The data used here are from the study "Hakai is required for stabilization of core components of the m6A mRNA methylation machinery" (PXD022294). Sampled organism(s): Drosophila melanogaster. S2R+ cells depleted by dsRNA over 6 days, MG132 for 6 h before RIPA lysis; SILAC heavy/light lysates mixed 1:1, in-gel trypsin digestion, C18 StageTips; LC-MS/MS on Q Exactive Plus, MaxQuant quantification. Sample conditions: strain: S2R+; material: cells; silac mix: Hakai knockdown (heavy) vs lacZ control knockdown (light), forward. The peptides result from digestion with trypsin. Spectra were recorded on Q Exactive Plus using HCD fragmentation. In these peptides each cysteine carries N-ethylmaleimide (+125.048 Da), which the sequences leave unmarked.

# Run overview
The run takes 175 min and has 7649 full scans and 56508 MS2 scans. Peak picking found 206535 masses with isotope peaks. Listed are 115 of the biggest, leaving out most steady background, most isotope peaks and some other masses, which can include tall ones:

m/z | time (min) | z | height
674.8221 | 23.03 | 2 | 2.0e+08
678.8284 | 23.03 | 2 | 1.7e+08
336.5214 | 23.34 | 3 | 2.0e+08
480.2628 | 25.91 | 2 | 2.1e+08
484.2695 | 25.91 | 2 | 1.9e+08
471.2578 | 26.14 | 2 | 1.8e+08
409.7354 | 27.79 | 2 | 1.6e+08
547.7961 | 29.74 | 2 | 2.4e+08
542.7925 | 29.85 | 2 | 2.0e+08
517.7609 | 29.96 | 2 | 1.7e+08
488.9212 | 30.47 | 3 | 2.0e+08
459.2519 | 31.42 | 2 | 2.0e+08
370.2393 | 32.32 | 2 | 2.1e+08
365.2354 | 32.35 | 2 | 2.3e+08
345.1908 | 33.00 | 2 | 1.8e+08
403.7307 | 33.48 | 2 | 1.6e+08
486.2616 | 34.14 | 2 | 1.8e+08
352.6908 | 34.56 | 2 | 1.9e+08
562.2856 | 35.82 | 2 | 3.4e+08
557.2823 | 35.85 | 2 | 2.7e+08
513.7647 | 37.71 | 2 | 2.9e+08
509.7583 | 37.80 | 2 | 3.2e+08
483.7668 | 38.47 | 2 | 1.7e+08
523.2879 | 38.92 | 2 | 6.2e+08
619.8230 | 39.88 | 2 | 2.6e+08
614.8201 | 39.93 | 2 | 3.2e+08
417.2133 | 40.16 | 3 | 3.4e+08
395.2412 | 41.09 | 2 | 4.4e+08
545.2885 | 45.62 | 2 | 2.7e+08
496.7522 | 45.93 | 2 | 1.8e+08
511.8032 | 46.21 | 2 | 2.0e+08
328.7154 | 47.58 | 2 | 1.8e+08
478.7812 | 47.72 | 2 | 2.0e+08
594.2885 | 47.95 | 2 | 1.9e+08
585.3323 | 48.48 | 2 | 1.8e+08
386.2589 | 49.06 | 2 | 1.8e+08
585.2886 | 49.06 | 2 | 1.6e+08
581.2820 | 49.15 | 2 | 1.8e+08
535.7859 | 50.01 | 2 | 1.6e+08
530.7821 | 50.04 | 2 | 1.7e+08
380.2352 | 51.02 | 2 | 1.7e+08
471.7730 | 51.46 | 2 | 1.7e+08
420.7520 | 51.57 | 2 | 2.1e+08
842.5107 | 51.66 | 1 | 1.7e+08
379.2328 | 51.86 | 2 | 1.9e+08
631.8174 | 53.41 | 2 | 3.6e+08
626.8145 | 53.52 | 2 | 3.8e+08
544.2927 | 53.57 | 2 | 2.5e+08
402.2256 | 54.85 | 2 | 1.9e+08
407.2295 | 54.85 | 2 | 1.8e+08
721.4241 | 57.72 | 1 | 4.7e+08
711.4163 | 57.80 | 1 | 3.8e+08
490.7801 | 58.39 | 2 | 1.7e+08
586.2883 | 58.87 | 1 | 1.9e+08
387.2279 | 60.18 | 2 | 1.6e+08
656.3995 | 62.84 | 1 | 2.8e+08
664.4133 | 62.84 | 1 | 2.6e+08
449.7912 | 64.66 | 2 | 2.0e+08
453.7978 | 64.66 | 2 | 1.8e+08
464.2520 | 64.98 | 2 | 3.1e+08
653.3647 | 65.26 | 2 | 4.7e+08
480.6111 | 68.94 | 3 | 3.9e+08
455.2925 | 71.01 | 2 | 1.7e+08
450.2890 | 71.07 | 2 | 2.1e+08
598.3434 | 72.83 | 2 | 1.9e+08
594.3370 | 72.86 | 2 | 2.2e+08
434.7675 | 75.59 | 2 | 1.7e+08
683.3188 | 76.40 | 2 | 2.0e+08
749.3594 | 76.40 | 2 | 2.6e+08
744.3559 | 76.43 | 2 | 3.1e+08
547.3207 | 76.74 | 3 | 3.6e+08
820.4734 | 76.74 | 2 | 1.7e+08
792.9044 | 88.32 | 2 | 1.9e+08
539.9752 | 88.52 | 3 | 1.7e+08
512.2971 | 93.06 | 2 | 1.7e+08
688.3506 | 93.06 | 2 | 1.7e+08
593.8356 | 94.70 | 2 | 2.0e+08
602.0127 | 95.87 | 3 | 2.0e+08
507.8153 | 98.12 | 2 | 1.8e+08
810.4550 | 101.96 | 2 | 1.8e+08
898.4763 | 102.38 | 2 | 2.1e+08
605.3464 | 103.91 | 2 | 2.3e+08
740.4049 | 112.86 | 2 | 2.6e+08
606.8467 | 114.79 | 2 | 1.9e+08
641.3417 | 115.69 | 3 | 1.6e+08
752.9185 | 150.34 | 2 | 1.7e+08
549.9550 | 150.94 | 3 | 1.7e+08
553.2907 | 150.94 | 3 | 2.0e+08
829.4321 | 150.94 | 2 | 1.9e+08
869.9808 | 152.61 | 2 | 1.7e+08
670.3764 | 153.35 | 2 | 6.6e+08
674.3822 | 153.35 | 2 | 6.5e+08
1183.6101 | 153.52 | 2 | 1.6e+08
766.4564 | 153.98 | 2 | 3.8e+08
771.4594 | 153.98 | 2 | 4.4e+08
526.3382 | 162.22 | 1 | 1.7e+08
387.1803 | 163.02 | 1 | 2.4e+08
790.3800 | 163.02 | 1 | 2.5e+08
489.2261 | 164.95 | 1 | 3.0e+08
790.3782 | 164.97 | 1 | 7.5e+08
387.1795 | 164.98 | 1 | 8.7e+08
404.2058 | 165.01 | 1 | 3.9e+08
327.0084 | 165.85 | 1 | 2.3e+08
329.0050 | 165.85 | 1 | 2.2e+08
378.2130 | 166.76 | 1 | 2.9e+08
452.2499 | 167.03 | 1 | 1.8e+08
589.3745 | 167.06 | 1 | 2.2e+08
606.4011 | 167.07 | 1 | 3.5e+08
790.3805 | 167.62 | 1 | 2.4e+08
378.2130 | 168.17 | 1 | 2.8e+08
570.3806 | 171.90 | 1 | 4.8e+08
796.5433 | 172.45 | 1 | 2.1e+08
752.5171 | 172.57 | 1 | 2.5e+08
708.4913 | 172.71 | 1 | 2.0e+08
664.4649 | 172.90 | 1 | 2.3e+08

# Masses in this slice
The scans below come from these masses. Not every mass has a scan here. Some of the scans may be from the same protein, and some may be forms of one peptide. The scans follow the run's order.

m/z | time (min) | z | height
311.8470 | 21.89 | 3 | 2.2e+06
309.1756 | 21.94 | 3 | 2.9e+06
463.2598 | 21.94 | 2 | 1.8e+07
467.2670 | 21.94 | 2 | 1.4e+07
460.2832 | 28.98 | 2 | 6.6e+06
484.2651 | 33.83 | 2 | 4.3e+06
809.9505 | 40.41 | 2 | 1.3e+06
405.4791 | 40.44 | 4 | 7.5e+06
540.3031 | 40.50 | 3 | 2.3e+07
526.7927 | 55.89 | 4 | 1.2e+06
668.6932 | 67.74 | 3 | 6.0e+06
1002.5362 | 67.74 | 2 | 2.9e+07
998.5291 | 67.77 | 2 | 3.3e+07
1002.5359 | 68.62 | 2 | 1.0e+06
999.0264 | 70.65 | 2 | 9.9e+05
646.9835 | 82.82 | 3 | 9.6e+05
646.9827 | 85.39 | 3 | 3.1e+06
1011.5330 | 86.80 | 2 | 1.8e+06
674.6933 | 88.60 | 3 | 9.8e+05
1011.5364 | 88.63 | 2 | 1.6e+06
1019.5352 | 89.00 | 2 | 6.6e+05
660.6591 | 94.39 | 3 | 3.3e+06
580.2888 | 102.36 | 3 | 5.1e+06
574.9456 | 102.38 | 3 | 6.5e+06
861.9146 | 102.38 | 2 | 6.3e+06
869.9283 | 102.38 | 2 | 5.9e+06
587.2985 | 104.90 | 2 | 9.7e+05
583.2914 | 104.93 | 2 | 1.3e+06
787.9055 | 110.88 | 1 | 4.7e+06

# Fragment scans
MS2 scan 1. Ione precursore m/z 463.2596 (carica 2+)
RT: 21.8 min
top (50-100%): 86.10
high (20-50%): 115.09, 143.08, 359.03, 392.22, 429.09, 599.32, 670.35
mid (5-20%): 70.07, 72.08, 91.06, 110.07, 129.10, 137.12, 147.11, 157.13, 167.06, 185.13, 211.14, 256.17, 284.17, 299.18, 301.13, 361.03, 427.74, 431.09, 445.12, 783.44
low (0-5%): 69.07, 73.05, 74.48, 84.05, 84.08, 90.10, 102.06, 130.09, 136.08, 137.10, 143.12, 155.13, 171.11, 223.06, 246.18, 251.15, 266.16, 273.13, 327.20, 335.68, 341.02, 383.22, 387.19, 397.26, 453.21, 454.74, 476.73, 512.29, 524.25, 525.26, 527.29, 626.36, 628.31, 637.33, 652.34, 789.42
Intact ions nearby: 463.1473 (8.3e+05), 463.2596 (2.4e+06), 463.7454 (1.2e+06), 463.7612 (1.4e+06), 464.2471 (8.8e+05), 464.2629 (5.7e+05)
First choice: AAIASDIHK
Confidence: high
Also possible: none close
From: Coatomer subunit delta (deltaCOP, Q9W555)
Labelled peaks: 84.08 = K-17 immonium | 86.10 = L/I immonium | 110.07 = H immonium | 115.09 = a2 | 129.10 = y1-18 | 130.09 = y1-17 | 143.08 = b2 | 147.11 = y1 | 157.13 = int(AI-28) | 185.13 = int(AI) | 251.15 = int(IH) | 256.17 = b3 | 266.16 = y2-18 | 284.17 = y2 | 327.20 = b4 | 335.68 = y6^2 | 383.22 = y7-18^2 | 387.19 = int(IASD) | 392.22 = y7^2 | 397.26 = y3 | 427.74 = y8^2 | 453.21 = int(SDIH) | 512.29 = y4 | 599.32 = y5 | 652.34 = y6-18 | 670.35 = y6 | 783.44 = y7

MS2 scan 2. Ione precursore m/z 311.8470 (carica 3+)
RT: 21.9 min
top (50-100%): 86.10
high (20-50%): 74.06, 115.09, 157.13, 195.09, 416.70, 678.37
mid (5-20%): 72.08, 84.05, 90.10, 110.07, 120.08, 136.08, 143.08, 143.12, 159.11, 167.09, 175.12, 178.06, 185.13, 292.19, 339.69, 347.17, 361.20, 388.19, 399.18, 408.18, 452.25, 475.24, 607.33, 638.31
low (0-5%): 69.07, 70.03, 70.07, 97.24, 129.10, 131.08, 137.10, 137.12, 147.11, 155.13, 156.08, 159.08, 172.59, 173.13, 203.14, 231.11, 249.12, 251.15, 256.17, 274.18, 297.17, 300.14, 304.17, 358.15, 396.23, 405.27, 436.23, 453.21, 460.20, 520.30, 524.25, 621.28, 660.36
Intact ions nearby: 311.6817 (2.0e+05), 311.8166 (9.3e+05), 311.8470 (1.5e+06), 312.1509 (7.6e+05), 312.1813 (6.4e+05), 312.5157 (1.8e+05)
Compared with scan 1, the neutral mass is about 8.01 Da heavier. The peaks in common include that scan's b2 and b3. Moved by the same mass: scan 1's y1 to 155.13, y2 to 292.19, y3 to 405.27, y4 to 520.30, y5 to 607.33.
First choice: AAIASDIHK(+8.01)
Confidence: high
Also possible: none close
From: Coatomer subunit delta (deltaCOP, Q9W555)
Labelled peaks: 86.10 = L/I immonium | 110.07 = H immonium | 115.09 = a2 | 131.08 = int(AS-28) | 137.12 = y1-18 | 143.08 = b2 | 155.13 = y1 | 157.13 = int(AI-28) | 159.08 = int(AS) | 185.13 = int(AI) | 203.14 = y3^2 | 251.15 = int(IH) | 256.17 = b3 | 274.18 = y2-18 | 292.19 = y2 | 304.17 = y5^2 | 339.69 = y6^2 | 396.23 = y7^2 | 405.27 = y3 | 453.21 = int(SDIH) | 520.30 = y4 | 607.33 = y5 | 660.36 = y6-18 | 678.37 = y6

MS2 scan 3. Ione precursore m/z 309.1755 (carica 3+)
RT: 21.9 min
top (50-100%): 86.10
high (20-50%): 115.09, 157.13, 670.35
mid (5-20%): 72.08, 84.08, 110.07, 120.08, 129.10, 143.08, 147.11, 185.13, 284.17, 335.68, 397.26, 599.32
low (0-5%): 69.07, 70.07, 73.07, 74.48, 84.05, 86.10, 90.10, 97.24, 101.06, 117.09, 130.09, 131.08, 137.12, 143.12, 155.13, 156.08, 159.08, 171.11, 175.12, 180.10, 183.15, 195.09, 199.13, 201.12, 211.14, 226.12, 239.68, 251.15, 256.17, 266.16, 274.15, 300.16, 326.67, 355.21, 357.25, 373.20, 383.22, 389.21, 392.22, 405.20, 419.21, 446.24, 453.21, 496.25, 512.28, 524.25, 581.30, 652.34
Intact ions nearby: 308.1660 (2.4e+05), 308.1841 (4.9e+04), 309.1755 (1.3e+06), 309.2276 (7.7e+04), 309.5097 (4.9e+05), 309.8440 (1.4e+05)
The same neutral mass as scan 1, at another charge and at about the same time. The peaks in common include that scan's y1, y2, y3, y4, y5, y6, y6^2 and y7^2.
First choice: AAIASDIHK
Confidence: high
Also possible: none close
From: Coatomer subunit delta (deltaCOP, Q9W555)
Labelled peaks: 84.08 = K-17 immonium | 86.10 = L/I immonium | 110.07 = H immonium | 115.09 = a2 | 129.10 = y1-18 | 130.09 = y1-17 | 131.08 = int(AS-28) | 143.08 = b2 | 147.11 = y1 | 157.13 = int(AI-28) | 159.08 = int(AS) | 185.13 = int(AI) | 199.13 = y3^2 | 251.15 = int(IH) | 256.17 = b3 | 266.16 = y2-18 | 284.17 = y2 | 300.16 = y5^2 | 326.67 = y6-18^2 | 335.68 = y6^2 | 383.22 = y7-18^2 | 392.22 = y7^2 | 397.26 = y3 | 453.21 = int(SDIH) | 512.28 = y4 | 581.30 = y5-18 | 599.32 = y5 | 652.34 = y6-18 | 670.35 = y6

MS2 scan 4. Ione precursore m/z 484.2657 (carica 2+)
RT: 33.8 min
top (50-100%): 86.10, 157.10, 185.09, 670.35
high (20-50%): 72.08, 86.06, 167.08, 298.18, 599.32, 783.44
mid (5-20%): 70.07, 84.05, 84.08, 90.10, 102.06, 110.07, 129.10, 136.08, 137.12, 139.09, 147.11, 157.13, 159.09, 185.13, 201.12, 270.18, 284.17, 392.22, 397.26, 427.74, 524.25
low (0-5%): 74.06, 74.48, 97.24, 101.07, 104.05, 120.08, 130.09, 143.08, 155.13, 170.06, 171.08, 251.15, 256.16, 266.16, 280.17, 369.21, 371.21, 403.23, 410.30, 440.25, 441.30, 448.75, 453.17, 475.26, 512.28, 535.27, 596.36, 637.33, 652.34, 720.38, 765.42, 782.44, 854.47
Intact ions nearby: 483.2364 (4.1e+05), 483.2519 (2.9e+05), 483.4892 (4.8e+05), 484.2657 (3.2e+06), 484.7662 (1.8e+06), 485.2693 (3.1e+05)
Relative to scan 3, this peptide measures about 42.01 Da heavier. Shared peaks include scan 3's y1, y2, y3, y4, y5, y6 and y7^2. Shifted by that mass: that scan's b2 to 185.09, b3 to 298.18.
First choice: (+42.01)-AAIASDIHK
Confidence: medium
Also possible: none close
From: Coatomer subunit delta (deltaCOP, Q9W555), if the peptide is right
Labelled peaks: 84.08 = K-17 immonium | 86.06 = a1 | 86.10 = L/I immonium | 110.07 = H immonium | 129.10 = y1-18 | 130.09 = y1-17 | 147.11 = y1 | 157.10 = a2 | 157.13 = int(AI-28) | 167.08 = b2-18 | 185.09 = b2 | 185.13 = int(AI) | 251.15 = int(IH) | 256.16 = int(AIA) | 266.16 = y2-18 | 270.18 = a3 | 280.17 = b3-18 | 284.17 = y2 | 298.18 = b3 | 369.21 = b4 | 392.22 = y7^2 | 397.26 = y3 | 427.74 = y8^2 | 475.26 = prec-18^2 | 512.28 = y4 | 599.32 = y5 | 652.34 = y6-18 | 670.35 = y6 | 765.42 = y7-18 | 783.44 = y7 | 854.47 = y8

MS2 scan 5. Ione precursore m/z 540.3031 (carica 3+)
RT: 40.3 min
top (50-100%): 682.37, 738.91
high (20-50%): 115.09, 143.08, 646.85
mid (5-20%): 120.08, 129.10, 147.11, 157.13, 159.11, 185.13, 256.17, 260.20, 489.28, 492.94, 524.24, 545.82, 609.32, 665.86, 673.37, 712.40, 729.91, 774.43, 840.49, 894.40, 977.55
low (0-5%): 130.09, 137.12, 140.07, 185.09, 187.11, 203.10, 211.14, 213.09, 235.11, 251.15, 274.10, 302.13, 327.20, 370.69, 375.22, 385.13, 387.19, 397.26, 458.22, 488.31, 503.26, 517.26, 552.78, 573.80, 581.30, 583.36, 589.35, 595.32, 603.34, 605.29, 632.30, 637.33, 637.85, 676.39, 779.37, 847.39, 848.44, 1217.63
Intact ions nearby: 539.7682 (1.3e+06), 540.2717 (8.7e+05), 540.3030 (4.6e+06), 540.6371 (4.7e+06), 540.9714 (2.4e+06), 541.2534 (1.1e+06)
Against scan 3, the neutral mass is about 693.38 Da heavier. The peaks in common include that scan's b2, b3 and y1. Shifted by that mass, divided by the ion's charge: that scan's y2 to 977.55 (y8 here), y3^2 to 545.82 (y9^2 here), y5^2 to 646.85 (y11^2 here), y6^2 to 682.37 (y12^2 here), y7^2 to 738.91 (y13^2 here).
First choice: AAIASDIHKESVHLK
Confidence: high
Also possible: none close
From: Coatomer subunit delta (deltaCOP, Q9W555)
Labelled peaks: 115.09 = a2 | 129.10 = y1-18 | 130.09 = y1-17 | 143.08 = b2 | 147.11 = y1 | 157.13 = int(AI-28) | 159.11 = int(SV-28) | 185.13 = int(AI) | 187.11 = int(SV) | 251.15 = int(IH) | 256.17 = b3 | 260.20 = y2 | 274.10 = int(ASD) | 327.20 = b4 | 387.19 = int(IASD) | 397.26 = y3 | 489.28 = y8^2 | 492.94 = y13^3 | 545.82 = y9^2 | 583.36 = y5 | 603.34 = y10^2 | 637.85 = y11-18^2 | 646.85 = y11^2 | 673.37 = y12-18^2 | 682.37 = y12^2 | 712.40 = y6 | 729.91 = y13-18^2 | 738.91 = y13^2 | 774.43 = y14^2 | 840.49 = y7 | 977.55 = y8
Probable second peptide in the scan: ETGDSTIDLK, charge 2, m/z 539.77; its peaks: 375.22 = y3 | 488.31 = y4 | 589.35 = y5 | 676.39 = y6 | 848.44 = y8

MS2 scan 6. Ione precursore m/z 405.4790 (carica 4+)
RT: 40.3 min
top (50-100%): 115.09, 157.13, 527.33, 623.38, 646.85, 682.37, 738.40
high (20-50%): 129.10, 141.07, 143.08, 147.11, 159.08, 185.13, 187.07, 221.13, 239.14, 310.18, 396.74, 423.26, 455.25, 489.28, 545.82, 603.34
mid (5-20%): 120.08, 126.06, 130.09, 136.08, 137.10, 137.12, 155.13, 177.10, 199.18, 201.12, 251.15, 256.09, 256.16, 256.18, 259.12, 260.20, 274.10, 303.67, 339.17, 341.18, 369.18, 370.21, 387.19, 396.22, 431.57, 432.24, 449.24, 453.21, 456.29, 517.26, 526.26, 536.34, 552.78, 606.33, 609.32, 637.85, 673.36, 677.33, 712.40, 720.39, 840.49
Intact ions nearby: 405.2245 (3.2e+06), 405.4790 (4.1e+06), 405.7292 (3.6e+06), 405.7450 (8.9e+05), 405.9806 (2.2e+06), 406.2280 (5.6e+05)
Same neutral mass as scan 5, in a different charge state and at about the same time. Shared peaks include scan 5's y2, y6, y7, y8^2, y9^2, y10^2, y11^2 and y12^2.
First choice: AAIASDIHKESVHLK
Confidence: high
Also possible: none close
From: Coatomer subunit delta (deltaCOP, Q9W555)
Labelled peaks: 115.09 = a2 | 129.10 = y1-18 | 130.09 = y1-17 | 143.08 = b2 | 147.11 = y1 | 256.16 = b3 | 260.20 = y2 | 396.22 = b5-18 | 431.57 = y11^3 | 453.21 = int(SDIH) | 455.25 = y12^3 | 489.28 = y8^2 | 545.82 = y9^2 | 603.34 = y10^2 | 637.85 = y11-18^2 | 646.85 = y11^2 | 673.36 = y12-18^2 | 682.37 = y12^2 | 712.40 = y6 | 840.49 = y7
Probable second peptide in the scan: ADSLIYK, charge 2, m/z 405.23; its peaks: 187.07 = b2 | 274.10 = b3 | 310.18 = y2 | 387.19 = b4 | 423.26 = y3 | 536.34 = y4 | 623.38 = y5 | 738.40 = y6

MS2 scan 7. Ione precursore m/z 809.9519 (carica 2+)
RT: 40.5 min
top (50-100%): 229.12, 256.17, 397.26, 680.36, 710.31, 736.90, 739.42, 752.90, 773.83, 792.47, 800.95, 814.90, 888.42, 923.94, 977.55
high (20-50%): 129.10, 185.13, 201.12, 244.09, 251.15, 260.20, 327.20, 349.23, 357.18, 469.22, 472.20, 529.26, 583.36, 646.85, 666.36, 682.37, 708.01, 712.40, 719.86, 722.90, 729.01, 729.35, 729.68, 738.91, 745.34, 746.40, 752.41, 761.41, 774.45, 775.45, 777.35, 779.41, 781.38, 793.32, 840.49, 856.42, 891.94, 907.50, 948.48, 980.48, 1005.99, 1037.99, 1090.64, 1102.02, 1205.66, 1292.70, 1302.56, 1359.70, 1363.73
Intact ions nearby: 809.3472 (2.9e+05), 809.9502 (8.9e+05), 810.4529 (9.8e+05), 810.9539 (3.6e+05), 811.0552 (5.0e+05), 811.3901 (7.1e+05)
The same neutral mass as scan 5, in a different charge state and at about the same time. Shared peaks include that scan's y3, y5, y6, y7, y8, y11^2, y12^2 and y13^2.
First choice: AAIASDIHKESVHLK
Confidence: high
Also possible: none close
From: Coatomer subunit delta (deltaCOP, Q9W555)
Labelled peaks: 129.10 = y1-18 | 256.17 = b3 | 260.20 = y2 | 327.20 = b4 | 397.26 = y3 | 529.26 = b6 | 583.36 = y5 | 646.85 = y11^2 | 680.36 = b13^2 | 682.37 = y12^2 | 712.40 = y6 | 736.90 = b14^2 | 738.91 = y13^2 | 739.42 = y13^2 M+1 | 779.41 = b8 | 800.95 = prec-18^2 | 840.49 = y7 | 907.50 = b9 | 977.55 = y8 | 1090.64 = y9 | 1205.66 = y10 | 1292.70 = y11 | 1359.70 = b13 | 1363.73 = y12

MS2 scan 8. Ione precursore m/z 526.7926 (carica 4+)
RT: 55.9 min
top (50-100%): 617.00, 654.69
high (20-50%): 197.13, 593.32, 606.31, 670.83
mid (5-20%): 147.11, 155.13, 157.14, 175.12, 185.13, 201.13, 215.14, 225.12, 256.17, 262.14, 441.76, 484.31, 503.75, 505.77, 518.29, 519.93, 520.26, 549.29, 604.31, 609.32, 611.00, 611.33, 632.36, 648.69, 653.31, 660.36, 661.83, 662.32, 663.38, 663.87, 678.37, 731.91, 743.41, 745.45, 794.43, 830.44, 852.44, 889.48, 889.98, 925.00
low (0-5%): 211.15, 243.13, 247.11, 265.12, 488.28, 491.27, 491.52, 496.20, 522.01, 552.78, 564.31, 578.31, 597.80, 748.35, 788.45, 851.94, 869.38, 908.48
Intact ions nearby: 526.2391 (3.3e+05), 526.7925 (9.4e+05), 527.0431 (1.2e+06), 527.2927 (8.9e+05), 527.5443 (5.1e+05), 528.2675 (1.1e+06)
Relative to scan 7, this peptide measures about 485.25 Da heavier. Shared peaks include scan 7's b3. Shifted by that mass, divided by the ion's charge: that scan's y2 to 745.45 (y6 here), y11^2 to 889.48 (y15^2 here), y12^2 to 925.00 (y16^2 here).
First choice: AAIASDIHKESVHLKIEDK
Confidence: high
Also possible: none close
From: Coatomer subunit delta (deltaCOP, Q9W555)
Labelled peaks: 147.11 = y1 | 157.14 = int(AI-28) | 185.13 = int(AI) | 215.14 = int(IE-28) | 225.12 = int(IE-18) | 243.13 = int(IE) | 256.17 = b3 | 262.14 = y2 | 441.76 = y7^2 | 488.28 = y12^3 | 491.27 = y17^4 | 491.52 = y17^4 M+1 | 564.31 = y14^3 | 593.32 = y15^3 | 617.00 = y16^3 | 632.36 = y5 | 654.69 = y17^3 | 663.38 = y11^2 | 678.37 = y18^3 | 731.91 = y12^2 | 745.45 = y6 | 788.45 = y13^2 | 889.48 = y15^2 | 889.98 = y15^2 M+1 | 925.00 = y16^2

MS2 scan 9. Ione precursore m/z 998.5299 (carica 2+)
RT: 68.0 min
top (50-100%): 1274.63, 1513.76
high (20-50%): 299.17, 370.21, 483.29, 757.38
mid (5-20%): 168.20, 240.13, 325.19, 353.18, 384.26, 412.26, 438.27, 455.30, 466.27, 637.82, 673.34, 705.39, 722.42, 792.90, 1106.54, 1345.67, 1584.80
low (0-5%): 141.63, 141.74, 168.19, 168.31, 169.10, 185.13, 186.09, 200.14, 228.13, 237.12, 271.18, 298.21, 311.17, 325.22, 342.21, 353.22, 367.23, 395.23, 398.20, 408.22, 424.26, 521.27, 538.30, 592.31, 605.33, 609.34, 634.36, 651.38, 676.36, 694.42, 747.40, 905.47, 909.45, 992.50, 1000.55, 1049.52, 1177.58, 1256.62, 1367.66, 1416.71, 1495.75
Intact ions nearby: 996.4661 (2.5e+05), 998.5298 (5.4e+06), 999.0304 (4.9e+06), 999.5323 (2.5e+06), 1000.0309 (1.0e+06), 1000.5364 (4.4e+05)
First choice: IANLAPAAPAGGSSAAASASAAAK
Confidence: high
Also possible: none close
From: Coatomer subunit delta (deltaCOP, Q9W555)
Labelled peaks: 169.10 = int(AP) | 185.13 = b2 | 186.09 = int(AN) | 200.14 = y2-18 | 228.13 = int(NL) | 240.13 = int(APA) | 271.18 = a3 | 299.17 = b3 | 311.17 = int(APAA) | 342.21 = y4-18 | 353.22 = int(LAPA) | 370.21 = int(ANLA) | 384.26 = a4 | 395.23 = b4-17 | 408.22 = int(PAAPA) | 412.26 = b4 | 455.30 = a5 | 466.27 = b5-17 | 483.29 = b5 | 605.33 = y7 | 634.36 = b7-17 | 637.82 = y16^2 | 651.38 = b7 | 673.34 = y17^2 | 676.36 = y8 | 694.42 = a8 | 705.39 = b8-17 | 722.42 = b8 | 747.40 = y9 | 757.38 = y19^2 | 792.90 = y20^2 | 905.47 = y11 | 992.50 = y12 | 1049.52 = y13 | 1106.54 = y14 | 1177.58 = y15 | 1256.62 = y16-18 | 1274.63 = y16 | 1345.67 = y17 | 1416.71 = y18 | 1495.75 = y19-18 | 1513.76 = y19 | 1584.80 = y20

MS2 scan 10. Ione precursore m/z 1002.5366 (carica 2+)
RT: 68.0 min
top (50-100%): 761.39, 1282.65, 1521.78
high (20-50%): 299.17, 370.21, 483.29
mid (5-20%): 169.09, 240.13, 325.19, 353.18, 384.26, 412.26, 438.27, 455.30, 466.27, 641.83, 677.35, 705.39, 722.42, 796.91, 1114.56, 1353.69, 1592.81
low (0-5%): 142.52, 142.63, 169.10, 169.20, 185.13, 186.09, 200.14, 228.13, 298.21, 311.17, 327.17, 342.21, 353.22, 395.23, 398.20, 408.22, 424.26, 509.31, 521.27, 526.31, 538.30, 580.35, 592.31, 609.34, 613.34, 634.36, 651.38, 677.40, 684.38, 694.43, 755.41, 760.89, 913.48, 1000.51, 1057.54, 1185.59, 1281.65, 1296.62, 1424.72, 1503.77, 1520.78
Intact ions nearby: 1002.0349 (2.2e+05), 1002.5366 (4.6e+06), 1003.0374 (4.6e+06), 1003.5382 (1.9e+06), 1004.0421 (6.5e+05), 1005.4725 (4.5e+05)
Compared with scan 9, the neutral mass is about 8.01 Da heavier. Shared peaks include that scan's b2, b3, b4, b5, b7 and b8. Shifted by that mass: that scan's y7 to 613.34, y8 to 684.38, y9 to 755.41, y11 to 913.48, y12 to 1000.51.
First choice: IANLAPAAPAGGSSAAASASAAAK(+8.01)
Confidence: high
Also possible: none close
From: Coatomer subunit delta (deltaCOP, Q9W555)
Labelled peaks: 169.10 = int(AP) | 185.13 = b2 | 186.09 = int(AN) | 200.14 = int(NL-28) | 228.13 = int(NL) | 240.13 = int(APA) | 299.17 = b3 | 311.17 = int(APAA) | 353.22 = int(LAPA) | 370.21 = int(ANLA) | 384.26 = a4 | 395.23 = b4-17 | 408.22 = int(PAAPA) | 412.26 = b4 | 455.30 = a5 | 466.27 = b5-17 | 483.29 = b5 | 526.31 = y6 | 580.35 = b6 | 613.34 = y7 | 634.36 = b7-17 | 641.83 = y16^2 | 651.38 = b7 | 677.35 = y17^2 | 684.38 = y8 | 694.43 = a8 | 705.39 = b8-17 | 722.42 = b8 | 755.41 = y9 | 761.39 = y19^2 | 796.91 = y20^2 | 913.48 = y11 | 1000.51 = y12 | 1057.54 = y13 | 1114.56 = y14 | 1185.59 = y15 | 1282.65 = y16 | 1353.69 = y17 | 1424.72 = y18 | 1503.77 = y19-18 | 1521.78 = y19 | 1592.81 = y20

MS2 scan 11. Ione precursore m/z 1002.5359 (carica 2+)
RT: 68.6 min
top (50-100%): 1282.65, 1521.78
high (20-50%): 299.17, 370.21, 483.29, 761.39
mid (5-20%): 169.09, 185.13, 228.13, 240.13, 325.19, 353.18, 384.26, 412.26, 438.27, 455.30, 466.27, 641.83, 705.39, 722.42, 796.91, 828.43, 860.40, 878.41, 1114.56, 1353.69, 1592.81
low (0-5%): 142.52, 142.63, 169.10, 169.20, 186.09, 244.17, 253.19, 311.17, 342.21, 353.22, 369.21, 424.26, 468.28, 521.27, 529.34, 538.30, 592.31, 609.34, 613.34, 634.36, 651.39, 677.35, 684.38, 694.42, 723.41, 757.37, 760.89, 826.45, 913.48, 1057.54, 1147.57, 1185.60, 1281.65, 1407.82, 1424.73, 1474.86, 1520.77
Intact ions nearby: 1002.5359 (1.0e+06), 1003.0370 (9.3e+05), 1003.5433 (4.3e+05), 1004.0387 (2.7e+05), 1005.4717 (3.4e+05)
Same precursor as scan 10. The peaks in common include scan 10's y16^2, y17, y17^2, y18, y19, y19^2, y20 and y20^2.
First choice: IANLAPAAPAGGSSAAASASAAAK(+8.01)
Confidence: high
Also possible: none close
From: Coatomer subunit delta (deltaCOP, Q9W555)
Labelled peaks: 169.10 = int(AP) | 185.13 = b2 | 186.09 = int(AN) | 228.13 = int(NL) | 240.13 = int(APA) | 299.17 = b3 | 311.17 = int(APAA) | 353.22 = int(LAPA) | 370.21 = int(ANLA) | 384.26 = a4 | 412.26 = b4 | 455.30 = a5 | 466.27 = b5-17 | 483.29 = b5 | 613.34 = y7 | 634.36 = b7-17 | 641.83 = y16^2 | 651.39 = b7 | 677.35 = y17^2 | 684.38 = y8 | 694.42 = a8 | 705.39 = b8-17 | 722.42 = b8 | 761.39 = y19^2 | 796.91 = y20^2 | 826.45 = y10 | 913.48 = y11 | 1057.54 = y13 | 1114.56 = y14 | 1185.60 = y15 | 1282.65 = y16 | 1353.69 = y17 | 1424.73 = y18 | 1521.78 = y19 | 1592.81 = y20

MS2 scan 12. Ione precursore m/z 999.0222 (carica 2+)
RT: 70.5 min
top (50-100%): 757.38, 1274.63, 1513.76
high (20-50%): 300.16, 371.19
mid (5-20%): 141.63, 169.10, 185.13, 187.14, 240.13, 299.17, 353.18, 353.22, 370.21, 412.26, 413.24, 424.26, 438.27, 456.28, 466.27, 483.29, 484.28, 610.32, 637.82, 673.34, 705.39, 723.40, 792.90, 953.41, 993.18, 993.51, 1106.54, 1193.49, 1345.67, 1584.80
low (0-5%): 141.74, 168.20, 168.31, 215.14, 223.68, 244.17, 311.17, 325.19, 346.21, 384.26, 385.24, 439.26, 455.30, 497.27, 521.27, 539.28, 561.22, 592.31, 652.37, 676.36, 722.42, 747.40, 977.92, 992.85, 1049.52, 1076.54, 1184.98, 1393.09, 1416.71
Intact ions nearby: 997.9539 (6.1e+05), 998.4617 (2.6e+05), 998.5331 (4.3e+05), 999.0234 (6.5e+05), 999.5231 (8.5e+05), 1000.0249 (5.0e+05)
Against scan 9, the neutral mass is about 0.98 Da heavier. Recurring here: scan 9's y16^2, y17, y17^2, y18, y19, y19^2, y20 and y20^2. Shifted by that mass: that scan's b3 to 300.16, b4 to 413.24, b5 to 484.28, b7 to 652.37, b8 to 723.40.
First choice: IAN(+0.98)LAPAAPAGGSSAAASASAAAK
Confidence: fairly high
Also possible: none close
From: Coatomer subunit delta (deltaCOP, Q9W555)
Labelled peaks: 169.10 = int(AP) | 185.13 = b2 | 240.13 = int(APA) | 300.16 = b3 | 311.17 = int(APAA) | 353.22 = int(LAPA) | 371.19 = int(AN(+0.98)LA) | 385.24 = a4 | 413.24 = b4 | 456.28 = a5 | 466.27 = b5-18 | 484.28 = b5 | 637.82 = y16^2 | 652.37 = b7 | 673.34 = y17^2 | 676.36 = y8 | 705.39 = b8-18 | 723.40 = b8 | 747.40 = y9 | 757.38 = y19^2 | 792.90 = y20^2 | 1049.52 = y13 | 1106.54 = y14 | 1274.63 = y16 | 1345.67 = y17 | 1416.71 = y18 | 1513.76 = y19 | 1584.80 = y20

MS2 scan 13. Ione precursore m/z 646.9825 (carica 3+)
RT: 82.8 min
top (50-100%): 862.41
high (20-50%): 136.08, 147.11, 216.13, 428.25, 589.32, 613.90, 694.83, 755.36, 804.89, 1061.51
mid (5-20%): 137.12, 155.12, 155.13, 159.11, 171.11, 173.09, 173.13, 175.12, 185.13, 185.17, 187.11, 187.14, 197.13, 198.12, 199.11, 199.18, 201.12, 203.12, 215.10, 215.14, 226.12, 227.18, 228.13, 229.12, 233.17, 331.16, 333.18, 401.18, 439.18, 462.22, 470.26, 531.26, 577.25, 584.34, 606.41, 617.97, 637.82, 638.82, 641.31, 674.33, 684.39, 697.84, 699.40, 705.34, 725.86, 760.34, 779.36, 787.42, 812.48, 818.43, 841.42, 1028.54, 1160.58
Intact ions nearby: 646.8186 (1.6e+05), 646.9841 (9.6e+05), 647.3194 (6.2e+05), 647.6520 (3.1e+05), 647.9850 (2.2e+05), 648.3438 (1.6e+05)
First choice: SKDVDSFVDQLKN(+0.98)EGEK
Confidence: high
Also possible: none close
From: Coatomer subunit delta (deltaCOP, Q9W555)
Labelled peaks: 147.11 = y1 | 187.11 = int(DV-28) | 198.12 = b2-18 | 199.11 = b2-17 | 215.10 = int(DV) | 216.13 = b2 | 331.16 = b3 | 333.18 = y3 | 462.22 = y4 | 531.26 = y9^2 | 577.25 = y5 | 617.97 = y16^3 | 641.31 = prec-17^3 | 697.84 = y12^2 | 705.34 = y6 | 755.36 = y13^2 | 779.36 = b7 | 804.89 = y14^2 | 818.43 = y7 | 862.41 = y15^2 | 1061.51 = y9 | 1160.58 = y10

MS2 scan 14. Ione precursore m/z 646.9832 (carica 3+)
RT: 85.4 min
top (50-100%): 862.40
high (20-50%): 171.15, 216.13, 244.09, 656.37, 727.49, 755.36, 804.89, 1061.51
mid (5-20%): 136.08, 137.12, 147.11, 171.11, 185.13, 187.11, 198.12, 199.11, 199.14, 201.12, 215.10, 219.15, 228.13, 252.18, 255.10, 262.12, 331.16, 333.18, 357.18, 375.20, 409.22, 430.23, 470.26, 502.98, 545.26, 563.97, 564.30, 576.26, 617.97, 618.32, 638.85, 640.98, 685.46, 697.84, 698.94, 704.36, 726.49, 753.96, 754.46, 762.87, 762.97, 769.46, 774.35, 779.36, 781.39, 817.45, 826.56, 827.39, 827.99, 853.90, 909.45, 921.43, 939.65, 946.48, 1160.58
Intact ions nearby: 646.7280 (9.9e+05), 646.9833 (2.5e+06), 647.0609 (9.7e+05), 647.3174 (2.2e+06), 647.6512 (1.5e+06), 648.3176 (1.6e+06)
The same precursor as scan 13, but 3 min later. A modification may sit on another residue here, which would move the fragments between the two sites. The peaks in common include that scan's y3, y9, y10, y12^2, y13^2, y14^2, y15^2 and y16^3.
First choice: SKDVDSFVDQ(+0.98)LKNEGEK
Confidence: high
Also possible: none close
From: Coatomer subunit delta (deltaCOP, Q9W555)
Labelled peaks: 147.11 = y1 | 187.11 = int(DV-28) | 198.12 = b2-18 | 199.11 = b2-17 | 215.10 = int(DV) | 216.13 = b2 | 244.09 = int(NE) | 331.16 = b3 | 333.18 = y3 | 409.22 = y7^2 | 430.23 = b4 | 545.26 = b5 | 576.26 = y5 | 617.97 = y16^3 | 640.98 = prec-18^3 | 697.84 = y12^2 | 704.36 = y6 | 755.36 = y13^2 | 779.36 = b7 | 804.89 = y14^2 | 853.90 = y15-17^2 | 862.40 = y15^2 | 946.48 = y8 | 1061.51 = y9 | 1160.58 = y10

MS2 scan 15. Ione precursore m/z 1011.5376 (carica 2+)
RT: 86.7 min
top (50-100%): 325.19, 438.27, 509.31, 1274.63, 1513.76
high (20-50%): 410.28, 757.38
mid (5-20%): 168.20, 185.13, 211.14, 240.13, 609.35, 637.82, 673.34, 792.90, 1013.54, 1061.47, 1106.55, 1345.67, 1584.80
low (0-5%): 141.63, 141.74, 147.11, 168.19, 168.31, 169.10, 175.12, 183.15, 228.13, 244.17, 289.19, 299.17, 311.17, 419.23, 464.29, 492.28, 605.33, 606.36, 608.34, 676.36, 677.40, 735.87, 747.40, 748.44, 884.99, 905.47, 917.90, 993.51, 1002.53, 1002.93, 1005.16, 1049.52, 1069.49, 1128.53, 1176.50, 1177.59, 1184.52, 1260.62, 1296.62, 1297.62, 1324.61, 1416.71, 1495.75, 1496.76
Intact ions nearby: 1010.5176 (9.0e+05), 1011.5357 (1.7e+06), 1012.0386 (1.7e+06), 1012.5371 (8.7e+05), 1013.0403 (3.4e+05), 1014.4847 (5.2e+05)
Against scan 9, this peptide measures about 26.02 Da heavier. The peaks in common include that scan's y16^2, y17, y17^2, y18, y19, y19^2, y20 and y20^2. Shifted by that mass: scan 9's b2 to 211.14, b3 to 325.19, b4 to 438.27, b5 to 509.31, b7 to 677.40.
First choice: (+26.02)-IANLAPAAPAGGSSAAASASAAAK
Confidence: fairly high
Also possible: none close
From: Coatomer subunit delta (deltaCOP, Q9W555)
Labelled peaks: 147.11 = y1 | 169.10 = int(AP) | 183.15 = a2 | 185.13 = int(LA) | 211.14 = b2 | 228.13 = int(NL) | 240.13 = int(APA) | 289.19 = y3 | 299.17 = int(ANL) | 311.17 = int(APAA) | 325.19 = b3 | 410.28 = a4 | 438.27 = b4 | 492.28 = b5-17 | 509.31 = b5 | 605.33 = y7 | 606.36 = b6 | 637.82 = y16^2 | 673.34 = y17^2 | 676.36 = y8 | 677.40 = b7 | 747.40 = y9 | 748.44 = b8 | 757.38 = y19^2 | 792.90 = y20^2 | 905.47 = y11 | 1002.53 = prec-18^2 | 1013.54 = b12-17 | 1049.52 = y13 | 1106.55 = y14 | 1274.63 = y16 | 1345.67 = y17 | 1416.71 = y18 | 1495.75 = y19-18 | 1496.76 = y19-18 M+1 | 1513.76 = y19 | 1584.80 = y20

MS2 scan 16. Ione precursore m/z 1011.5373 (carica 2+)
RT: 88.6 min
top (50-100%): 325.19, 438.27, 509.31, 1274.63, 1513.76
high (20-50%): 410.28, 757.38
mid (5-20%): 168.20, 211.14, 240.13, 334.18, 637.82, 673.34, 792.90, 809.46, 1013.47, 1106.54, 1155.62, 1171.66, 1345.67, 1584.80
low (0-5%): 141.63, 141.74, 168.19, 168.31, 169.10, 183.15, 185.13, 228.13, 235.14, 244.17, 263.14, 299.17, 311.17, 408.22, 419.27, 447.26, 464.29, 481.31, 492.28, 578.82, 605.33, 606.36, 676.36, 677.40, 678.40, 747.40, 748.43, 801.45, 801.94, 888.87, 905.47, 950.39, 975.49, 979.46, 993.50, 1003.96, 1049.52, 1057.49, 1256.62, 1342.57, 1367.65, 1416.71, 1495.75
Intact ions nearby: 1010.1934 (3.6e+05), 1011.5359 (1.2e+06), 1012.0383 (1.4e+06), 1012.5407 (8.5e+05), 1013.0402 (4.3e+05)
The same precursor as scan 15, but 2 min later. Shared peaks include that scan's y16^2, y17, y17^2, y18, y19, y19^2, y20 and y20^2.
First choice: (+26.02)-IANLAPAAPAGGSSAAASASAAAK
Confidence: fairly high
Also possible: none close
From: Coatomer subunit delta (deltaCOP, Q9W555)
Labelled peaks: 169.10 = int(AP) | 183.15 = a2 | 185.13 = int(LA) | 211.14 = b2 | 228.13 = int(NL) | 240.13 = int(APA) | 299.17 = int(ANL) | 311.17 = int(APAA) | 325.19 = b3 | 408.22 = int(PAAPA) | 410.28 = a4 | 438.27 = b4 | 447.26 = y5 | 481.31 = a5 | 492.28 = b5-17 | 509.31 = b5 | 605.33 = y7 | 606.36 = b6 | 637.82 = y16^2 | 673.34 = y17^2 | 676.36 = y8 | 677.40 = b7 | 747.40 = y9 | 748.43 = b8 | 757.38 = y19^2 | 792.90 = y20^2 | 905.47 = y11 | 1049.52 = y13 | 1106.54 = y14 | 1256.62 = y16-18 | 1274.63 = y16 | 1345.67 = y17 | 1416.71 = y18 | 1495.75 = y19-18 | 1513.76 = y19 | 1584.80 = y20

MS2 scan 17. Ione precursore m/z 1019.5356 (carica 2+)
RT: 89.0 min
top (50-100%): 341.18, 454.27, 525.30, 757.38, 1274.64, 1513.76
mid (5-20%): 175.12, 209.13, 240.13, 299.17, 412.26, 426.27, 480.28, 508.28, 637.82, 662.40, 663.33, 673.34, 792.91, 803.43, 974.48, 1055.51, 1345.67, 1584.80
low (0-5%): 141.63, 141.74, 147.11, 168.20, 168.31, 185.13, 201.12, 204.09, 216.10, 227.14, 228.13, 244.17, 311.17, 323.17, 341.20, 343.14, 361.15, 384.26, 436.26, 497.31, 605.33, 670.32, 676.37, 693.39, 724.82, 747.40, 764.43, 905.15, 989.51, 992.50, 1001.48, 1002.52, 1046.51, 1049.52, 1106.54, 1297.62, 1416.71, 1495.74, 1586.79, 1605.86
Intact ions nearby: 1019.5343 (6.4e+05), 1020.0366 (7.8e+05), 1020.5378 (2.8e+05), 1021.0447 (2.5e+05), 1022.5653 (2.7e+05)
Relative to scan 9, this peptide measures about 42.01 Da heavier. Shared peaks include scan 9's y16^2, y17, y17^2, y18, y19, y19^2, y20 and y20^2. Moved by the same mass: that scan's b2 to 227.14, b3 to 341.18, b4 to 454.27, b5 to 525.30, b7 to 693.39.
First choice: (+42.01)-IANLAPAAPAGGSSAAASASAAAK
Confidence: fairly high
Also possible: none close
From: Coatomer subunit delta (deltaCOP, Q9W555)
Labelled peaks: 147.11 = y1 | 185.13 = int(LA) | 201.12 = y2-17 | 209.13 = b2-18 | 227.14 = b2 | 228.13 = int(NL) | 240.13 = int(APA) | 299.17 = int(ANL) | 311.17 = int(APAA) | 323.17 = b3-18 | 341.18 = b3 | 426.27 = a4 | 436.26 = b4-18 | 454.27 = b4 | 497.31 = a5 | 508.28 = b5-17 | 525.30 = b5 | 605.33 = y7 | 637.82 = y16^2 | 673.34 = y17^2 | 676.37 = y8 | 693.39 = b7 | 747.40 = y9 | 757.38 = y19^2 | 764.43 = b8 | 792.91 = y20^2 | 974.48 = y12-18 | 992.50 = y12 | 1049.52 = y13 | 1106.54 = y14 | 1274.64 = y16 | 1345.67 = y17 | 1416.71 = y18 | 1495.74 = y19-18 | 1513.76 = y19 | 1584.80 = y20

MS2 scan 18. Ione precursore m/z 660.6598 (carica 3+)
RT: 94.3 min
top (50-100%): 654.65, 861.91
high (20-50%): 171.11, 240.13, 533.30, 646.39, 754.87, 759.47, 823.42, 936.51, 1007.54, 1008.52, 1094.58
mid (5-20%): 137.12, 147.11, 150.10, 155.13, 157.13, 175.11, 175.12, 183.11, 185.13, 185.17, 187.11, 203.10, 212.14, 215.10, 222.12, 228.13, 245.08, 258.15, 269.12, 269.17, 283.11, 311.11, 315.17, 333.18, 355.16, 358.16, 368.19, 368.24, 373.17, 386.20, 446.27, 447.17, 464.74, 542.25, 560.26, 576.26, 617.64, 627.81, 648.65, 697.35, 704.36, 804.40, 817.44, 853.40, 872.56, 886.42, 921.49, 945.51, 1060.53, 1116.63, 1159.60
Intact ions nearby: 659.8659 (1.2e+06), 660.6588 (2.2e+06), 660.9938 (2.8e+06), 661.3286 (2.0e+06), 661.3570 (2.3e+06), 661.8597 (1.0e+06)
Against scan 14, this peptide measures about 41.03 Da heavier. Recurring here: that scan's y1, y3, y5 and y6.
First choice: (+42.01)-SKDVDSFVDQLKNEGEK
Confidence: medium
Also possible: none close
From: Coatomer subunit delta (deltaCOP, Q9W555), if the peptide is right
Labelled peaks: 147.11 = y1 | 240.13 = b2-18 | 258.15 = b2 | 315.17 = y3-18 | 333.18 = y3 | 355.16 = b3-18 | 373.17 = b3 | 464.74 = y8-17^2 | 576.26 = y5 | 617.64 = y16^3 | 654.65 = prec-18^3 | 697.35 = y12^2 | 704.36 = y6 | 754.87 = y13^2 | 804.40 = y14^2 | 817.44 = y7 | 853.40 = y15-17^2 | 861.91 = y15^2 | 945.51 = y8 | 1060.53 = y9 | 1159.60 = y10

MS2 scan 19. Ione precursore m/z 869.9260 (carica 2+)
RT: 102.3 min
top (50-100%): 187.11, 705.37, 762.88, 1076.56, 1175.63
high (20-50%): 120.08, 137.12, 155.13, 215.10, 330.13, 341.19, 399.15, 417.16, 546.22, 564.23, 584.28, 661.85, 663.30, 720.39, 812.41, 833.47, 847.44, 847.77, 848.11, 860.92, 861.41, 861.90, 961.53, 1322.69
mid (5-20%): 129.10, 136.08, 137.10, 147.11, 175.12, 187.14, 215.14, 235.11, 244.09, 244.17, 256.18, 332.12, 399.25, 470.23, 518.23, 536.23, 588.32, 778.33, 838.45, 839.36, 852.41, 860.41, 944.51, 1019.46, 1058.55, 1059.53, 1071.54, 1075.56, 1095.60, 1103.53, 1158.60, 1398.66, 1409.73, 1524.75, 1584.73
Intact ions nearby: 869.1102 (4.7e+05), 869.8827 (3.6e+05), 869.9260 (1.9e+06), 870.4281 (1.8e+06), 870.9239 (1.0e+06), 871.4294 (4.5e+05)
First choice: DVDSFVDQLK(+8.01)NEGEK(+8.01)
Confidence: high
Also possible: none close
From: Coatomer subunit delta (deltaCOP, Q9W555)
Labelled peaks: 120.08 = F immonium | 137.12 = y1-18 | 155.13 = y1 | 187.11 = a2 | 215.10 = b2 | 235.11 = int(SF) | 244.09 = int(DQ) | 330.13 = b3 | 341.19 = y3 | 399.15 = b4-18 | 417.16 = b4 | 470.23 = y4 | 536.23 = a5 | 546.22 = b5-18 | 564.23 = b5 | 584.28 = y5 | 588.32 = y10^2 | 661.85 = y11^2 | 663.30 = b6 | 705.37 = y12^2 | 720.39 = y6 | 762.88 = y13^2 | 778.33 = b7 | 812.41 = y14^2 | 833.47 = y7 | 860.92 = prec-18^2 | 861.41 = prec-17^2 | 944.51 = y8-17 | 961.53 = y8 | 1019.46 = b9 | 1058.55 = y9-18 | 1059.53 = y9-17 | 1076.56 = y9 | 1158.60 = y10-17 | 1175.63 = y10 | 1322.69 = y11 | 1398.66 = b12 | 1409.73 = y12 | 1524.75 = y13 | 1584.73 = b14

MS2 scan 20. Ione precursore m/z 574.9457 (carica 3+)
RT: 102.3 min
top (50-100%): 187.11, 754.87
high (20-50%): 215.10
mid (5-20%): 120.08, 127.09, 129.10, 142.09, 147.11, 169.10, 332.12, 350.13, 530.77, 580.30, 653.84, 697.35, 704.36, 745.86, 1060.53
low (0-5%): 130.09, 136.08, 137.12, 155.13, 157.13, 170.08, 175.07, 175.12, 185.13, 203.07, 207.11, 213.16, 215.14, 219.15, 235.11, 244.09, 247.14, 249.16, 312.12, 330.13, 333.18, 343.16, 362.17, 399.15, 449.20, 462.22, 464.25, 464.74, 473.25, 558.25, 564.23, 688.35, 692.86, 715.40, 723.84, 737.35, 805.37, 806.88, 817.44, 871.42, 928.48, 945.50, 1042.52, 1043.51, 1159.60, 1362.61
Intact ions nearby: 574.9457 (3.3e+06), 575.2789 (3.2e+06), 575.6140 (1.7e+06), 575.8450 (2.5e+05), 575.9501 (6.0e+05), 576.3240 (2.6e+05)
Relative to scan 19, the neutral mass is about 16.02 Da lighter. Recurring here: that scan's b2, b3 and b5. Moved by the same mass: that scan's y6 to 704.36, y7 to 817.44, y8 to 945.50, y9 to 1060.53, y10 to 1159.60.
First choice: DVDSFVDQLKNEGEK
Confidence: high
Also possible: none close
From: Coatomer subunit delta (deltaCOP, Q9W555)
Labelled peaks: 120.08 = F immonium | 129.10 = y1-18 | 130.09 = y1-17 | 147.11 = y1 | 175.07 = int(DS-28) | 187.11 = a2 | 203.07 = int(DS) | 207.11 = int(SF-28) | 215.10 = b2 | 219.15 = int(FV-28) | 235.11 = int(SF) | 244.09 = int(DQ) | 247.14 = int(FV) | 312.12 = b3-18 | 330.13 = b3 | 332.12 = int(DSF-18) | 333.18 = y3 | 343.16 = int(VDQ) | 350.13 = int(DSF) | 362.17 = int(FVD) | 399.15 = b4-18 | 449.20 = int(VDSF) | 462.22 = y4 | 464.25 = y8-18^2 | 464.74 = y8-17^2 | 473.25 = y8^2 | 530.77 = y9^2 | 558.25 = y5-18 | 564.23 = b5 | 580.30 = y10^2 | 653.84 = y11^2 | 688.35 = y12-18^2 | 697.35 = y12^2 | 704.36 = y6 | 745.86 = y13-18^2 | 754.87 = y13^2 | 817.44 = y7 | 928.48 = y8-17 | 945.50 = y8 | 1042.52 = y9-18 | 1043.51 = y9-17 | 1060.53 = y9 | 1159.60 = y10

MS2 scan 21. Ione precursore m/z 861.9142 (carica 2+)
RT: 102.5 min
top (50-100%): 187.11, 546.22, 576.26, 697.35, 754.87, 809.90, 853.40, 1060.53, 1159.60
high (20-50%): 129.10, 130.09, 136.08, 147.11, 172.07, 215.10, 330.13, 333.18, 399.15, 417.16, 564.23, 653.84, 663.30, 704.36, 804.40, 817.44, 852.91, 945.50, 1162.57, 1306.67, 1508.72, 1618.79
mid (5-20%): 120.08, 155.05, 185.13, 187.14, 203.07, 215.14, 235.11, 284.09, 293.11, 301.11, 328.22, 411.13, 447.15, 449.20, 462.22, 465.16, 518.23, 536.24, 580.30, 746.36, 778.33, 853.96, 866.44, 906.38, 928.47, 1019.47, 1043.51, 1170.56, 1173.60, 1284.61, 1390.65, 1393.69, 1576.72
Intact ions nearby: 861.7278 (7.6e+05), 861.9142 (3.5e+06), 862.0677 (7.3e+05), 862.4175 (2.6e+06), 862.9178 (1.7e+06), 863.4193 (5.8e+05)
Same neutral mass as scan 20, in a different charge state and at about the same time. Recurring here: that scan's y7, y8, y9, y10, y10^2, y11^2, y12^2 and y13^2.
First choice: DVDSFVDQLKNEGEK
Confidence: high
Also possible: none close
From: Coatomer subunit delta (deltaCOP, Q9W555)
Labelled peaks: 120.08 = F immonium | 129.10 = y1-18 | 130.09 = y1-17 | 147.11 = y1 | 187.11 = a2 | 203.07 = int(DS) | 215.10 = b2 | 235.11 = int(SF) | 301.11 = int(NEG) | 330.13 = b3 | 333.18 = y3 | 399.15 = b4-18 | 417.16 = b4 | 449.20 = int(VDSF) | 462.22 = y4 | 536.24 = a5 | 546.22 = b5-18 | 564.23 = b5 | 576.26 = y5 | 580.30 = y10^2 | 653.84 = y11^2 | 663.30 = b6 | 697.35 = y12^2 | 704.36 = y6 | 746.36 = y13-17^2 | 754.87 = y13^2 | 778.33 = b7 | 804.40 = y14^2 | 817.44 = y7 | 852.91 = prec-18^2 | 853.40 = prec-17^2 | 906.38 = b8 | 928.47 = y8-17 | 945.50 = y8 | 1019.47 = b9 | 1043.51 = y9-17 | 1060.53 = y9 | 1159.60 = y10 | 1306.67 = y11 | 1390.65 = b12 | 1393.69 = y12 | 1508.72 = y13 | 1576.72 = b14

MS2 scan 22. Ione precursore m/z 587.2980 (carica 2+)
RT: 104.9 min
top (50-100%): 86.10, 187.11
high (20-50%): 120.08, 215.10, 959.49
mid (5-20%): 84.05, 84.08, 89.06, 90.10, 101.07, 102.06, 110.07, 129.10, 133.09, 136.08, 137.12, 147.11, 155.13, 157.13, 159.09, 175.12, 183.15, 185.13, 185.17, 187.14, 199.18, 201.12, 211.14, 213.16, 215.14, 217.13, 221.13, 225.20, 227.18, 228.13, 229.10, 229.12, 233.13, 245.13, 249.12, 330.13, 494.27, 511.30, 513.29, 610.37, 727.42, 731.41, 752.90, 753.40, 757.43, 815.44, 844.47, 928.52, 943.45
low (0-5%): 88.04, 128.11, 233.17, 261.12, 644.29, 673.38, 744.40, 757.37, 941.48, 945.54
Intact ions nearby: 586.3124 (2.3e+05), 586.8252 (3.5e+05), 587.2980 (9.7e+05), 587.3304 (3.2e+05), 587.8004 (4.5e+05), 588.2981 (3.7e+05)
Compared with scan 19, this peptide measures about 565.26 Da lighter. Recurring here: that scan's b2, b3 and y1. Moved by the same mass: scan 19's y9 to 511.30 (y4 here), y10 to 610.37 (y5 here), y11 to 757.43 (y6 here), y12 to 844.47 (y7 here), y13 to 959.49 (y8 here).
First choice: DVDSFVDQLK(+8.01)
Confidence: high
Also possible: none close
From: Coatomer subunit delta (deltaCOP, Q9W555)
Labelled peaks: 84.05 = Q-17 immonium | 86.10 = L/I immonium | 88.04 = a1 | 101.07 = Q immonium | 120.08 = F immonium | 137.12 = y1-18 | 155.13 = y1 | 187.11 = a2 | 215.10 = b2 | 330.13 = b3 | 494.27 = y4-17 | 511.30 = y4 | 610.37 = y5 | 757.43 = y6 | 844.47 = y7 | 941.48 = y8-18 | 959.49 = y8

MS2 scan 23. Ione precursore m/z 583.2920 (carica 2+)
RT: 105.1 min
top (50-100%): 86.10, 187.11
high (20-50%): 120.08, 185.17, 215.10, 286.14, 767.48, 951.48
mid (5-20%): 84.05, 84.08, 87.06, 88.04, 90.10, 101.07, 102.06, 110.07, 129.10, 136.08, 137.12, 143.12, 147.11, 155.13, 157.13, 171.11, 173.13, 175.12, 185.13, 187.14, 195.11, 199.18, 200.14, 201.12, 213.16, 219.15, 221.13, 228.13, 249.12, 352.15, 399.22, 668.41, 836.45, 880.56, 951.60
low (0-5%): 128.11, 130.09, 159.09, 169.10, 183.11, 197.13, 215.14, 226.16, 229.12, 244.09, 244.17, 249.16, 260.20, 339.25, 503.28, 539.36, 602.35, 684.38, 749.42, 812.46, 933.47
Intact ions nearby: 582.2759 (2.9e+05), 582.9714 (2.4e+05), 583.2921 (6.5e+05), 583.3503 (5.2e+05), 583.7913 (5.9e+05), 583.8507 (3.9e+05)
Against scan 22, this peptide measures about 8.01 Da lighter. The peaks in common include that scan's b2. Moved by the same mass: that scan's y1 to 147.11, y4 to 503.28, y5 to 602.35, y6 to 749.42, y7 to 836.45.
First choice: DVDSFVDQLK
Confidence: high
Also possible: none close
From: Coatomer subunit delta (deltaCOP, Q9W555)
Labelled peaks: 84.05 = Q-17 immonium | 84.08 = K-17 immonium | 86.10 = L/I immonium | 88.04 = a1 | 101.07 = Q immonium | 120.08 = F immonium | 129.10 = y1-18 | 130.09 = y1-17 | 147.11 = y1 | 187.11 = a2 | 215.10 = b2 | 244.09 = int(DQ) | 260.20 = y2 | 503.28 = y4 | 602.35 = y5 | 749.42 = y6 | 836.45 = y7 | 933.47 = y8-18 | 951.48 = y8

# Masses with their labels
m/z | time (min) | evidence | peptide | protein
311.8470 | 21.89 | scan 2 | AAIASDIHK(+8.01) | deltaCOP
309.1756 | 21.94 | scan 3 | AAIASDIHK | deltaCOP
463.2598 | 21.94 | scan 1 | AAIASDIHK | deltaCOP
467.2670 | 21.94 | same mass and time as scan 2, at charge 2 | AAIASDIHK(+8.01) | deltaCOP
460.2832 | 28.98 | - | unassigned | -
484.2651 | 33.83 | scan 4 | (+42.01)-AAIASDIHK (uncertain) | deltaCOP, if the peptide is right
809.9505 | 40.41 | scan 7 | AAIASDIHKESVHLK | deltaCOP
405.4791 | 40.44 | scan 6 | AAIASDIHKESVHLK | deltaCOP
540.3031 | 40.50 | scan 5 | AAIASDIHKESVHLK | deltaCOP
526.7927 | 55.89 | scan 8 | AAIASDIHKESVHLKIEDK | deltaCOP
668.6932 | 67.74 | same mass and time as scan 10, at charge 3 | IANLAPAAPAGGSSAAASASAAAK(+8.01) | deltaCOP
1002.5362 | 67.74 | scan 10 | IANLAPAAPAGGSSAAASASAAAK(+8.01) | deltaCOP
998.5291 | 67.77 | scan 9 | IANLAPAAPAGGSSAAASASAAAK | deltaCOP
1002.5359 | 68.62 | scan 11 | IANLAPAAPAGGSSAAASASAAAK(+8.01) | deltaCOP
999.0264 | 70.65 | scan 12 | IAN(+0.98)LAPAAPAGGSSAAASASAAAK | deltaCOP
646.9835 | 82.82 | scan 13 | SKDVDSFVDQLKN(+0.98)EGEK | deltaCOP
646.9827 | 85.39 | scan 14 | SKDVDSFVDQ(+0.98)LKNEGEK | deltaCOP
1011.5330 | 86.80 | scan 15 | (+26.02)-IANLAPAAPAGGSSAAASASAAAK | deltaCOP
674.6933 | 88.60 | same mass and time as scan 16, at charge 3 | (+26.02)-IANLAPAAPAGGSSAAASASAAAK | deltaCOP
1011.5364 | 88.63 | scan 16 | (+26.02)-IANLAPAAPAGGSSAAASASAAAK | deltaCOP
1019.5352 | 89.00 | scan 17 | (+42.01)-IANLAPAAPAGGSSAAASASAAAK | deltaCOP
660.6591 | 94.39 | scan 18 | (+42.01)-SKDVDSFVDQLKNEGEK (uncertain) | deltaCOP, if the peptide is right
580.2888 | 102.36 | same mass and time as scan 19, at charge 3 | DVDSFVDQLK(+8.01)NEGEK(+8.01) | deltaCOP
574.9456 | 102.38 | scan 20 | DVDSFVDQLKNEGEK | deltaCOP
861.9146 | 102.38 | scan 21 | DVDSFVDQLKNEGEK | deltaCOP
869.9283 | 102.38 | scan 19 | DVDSFVDQLK(+8.01)NEGEK(+8.01) | deltaCOP
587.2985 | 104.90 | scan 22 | DVDSFVDQLK(+8.01) | deltaCOP
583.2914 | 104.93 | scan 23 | DVDSFVDQLK | deltaCOP
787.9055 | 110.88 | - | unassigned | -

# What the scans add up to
- Scans 1, 2, 3, 5, 6, 7, 8, 9, 10, 11, 12, 13, 14, 15, 16, 17, 19, 20, 21, 22 and 23: 7 peptides of Coatomer subunit delta (deltaCOP, Q9W555). These scans cover residues 242-301 of its 532 residues. Scans 4 and 18 may belong here too.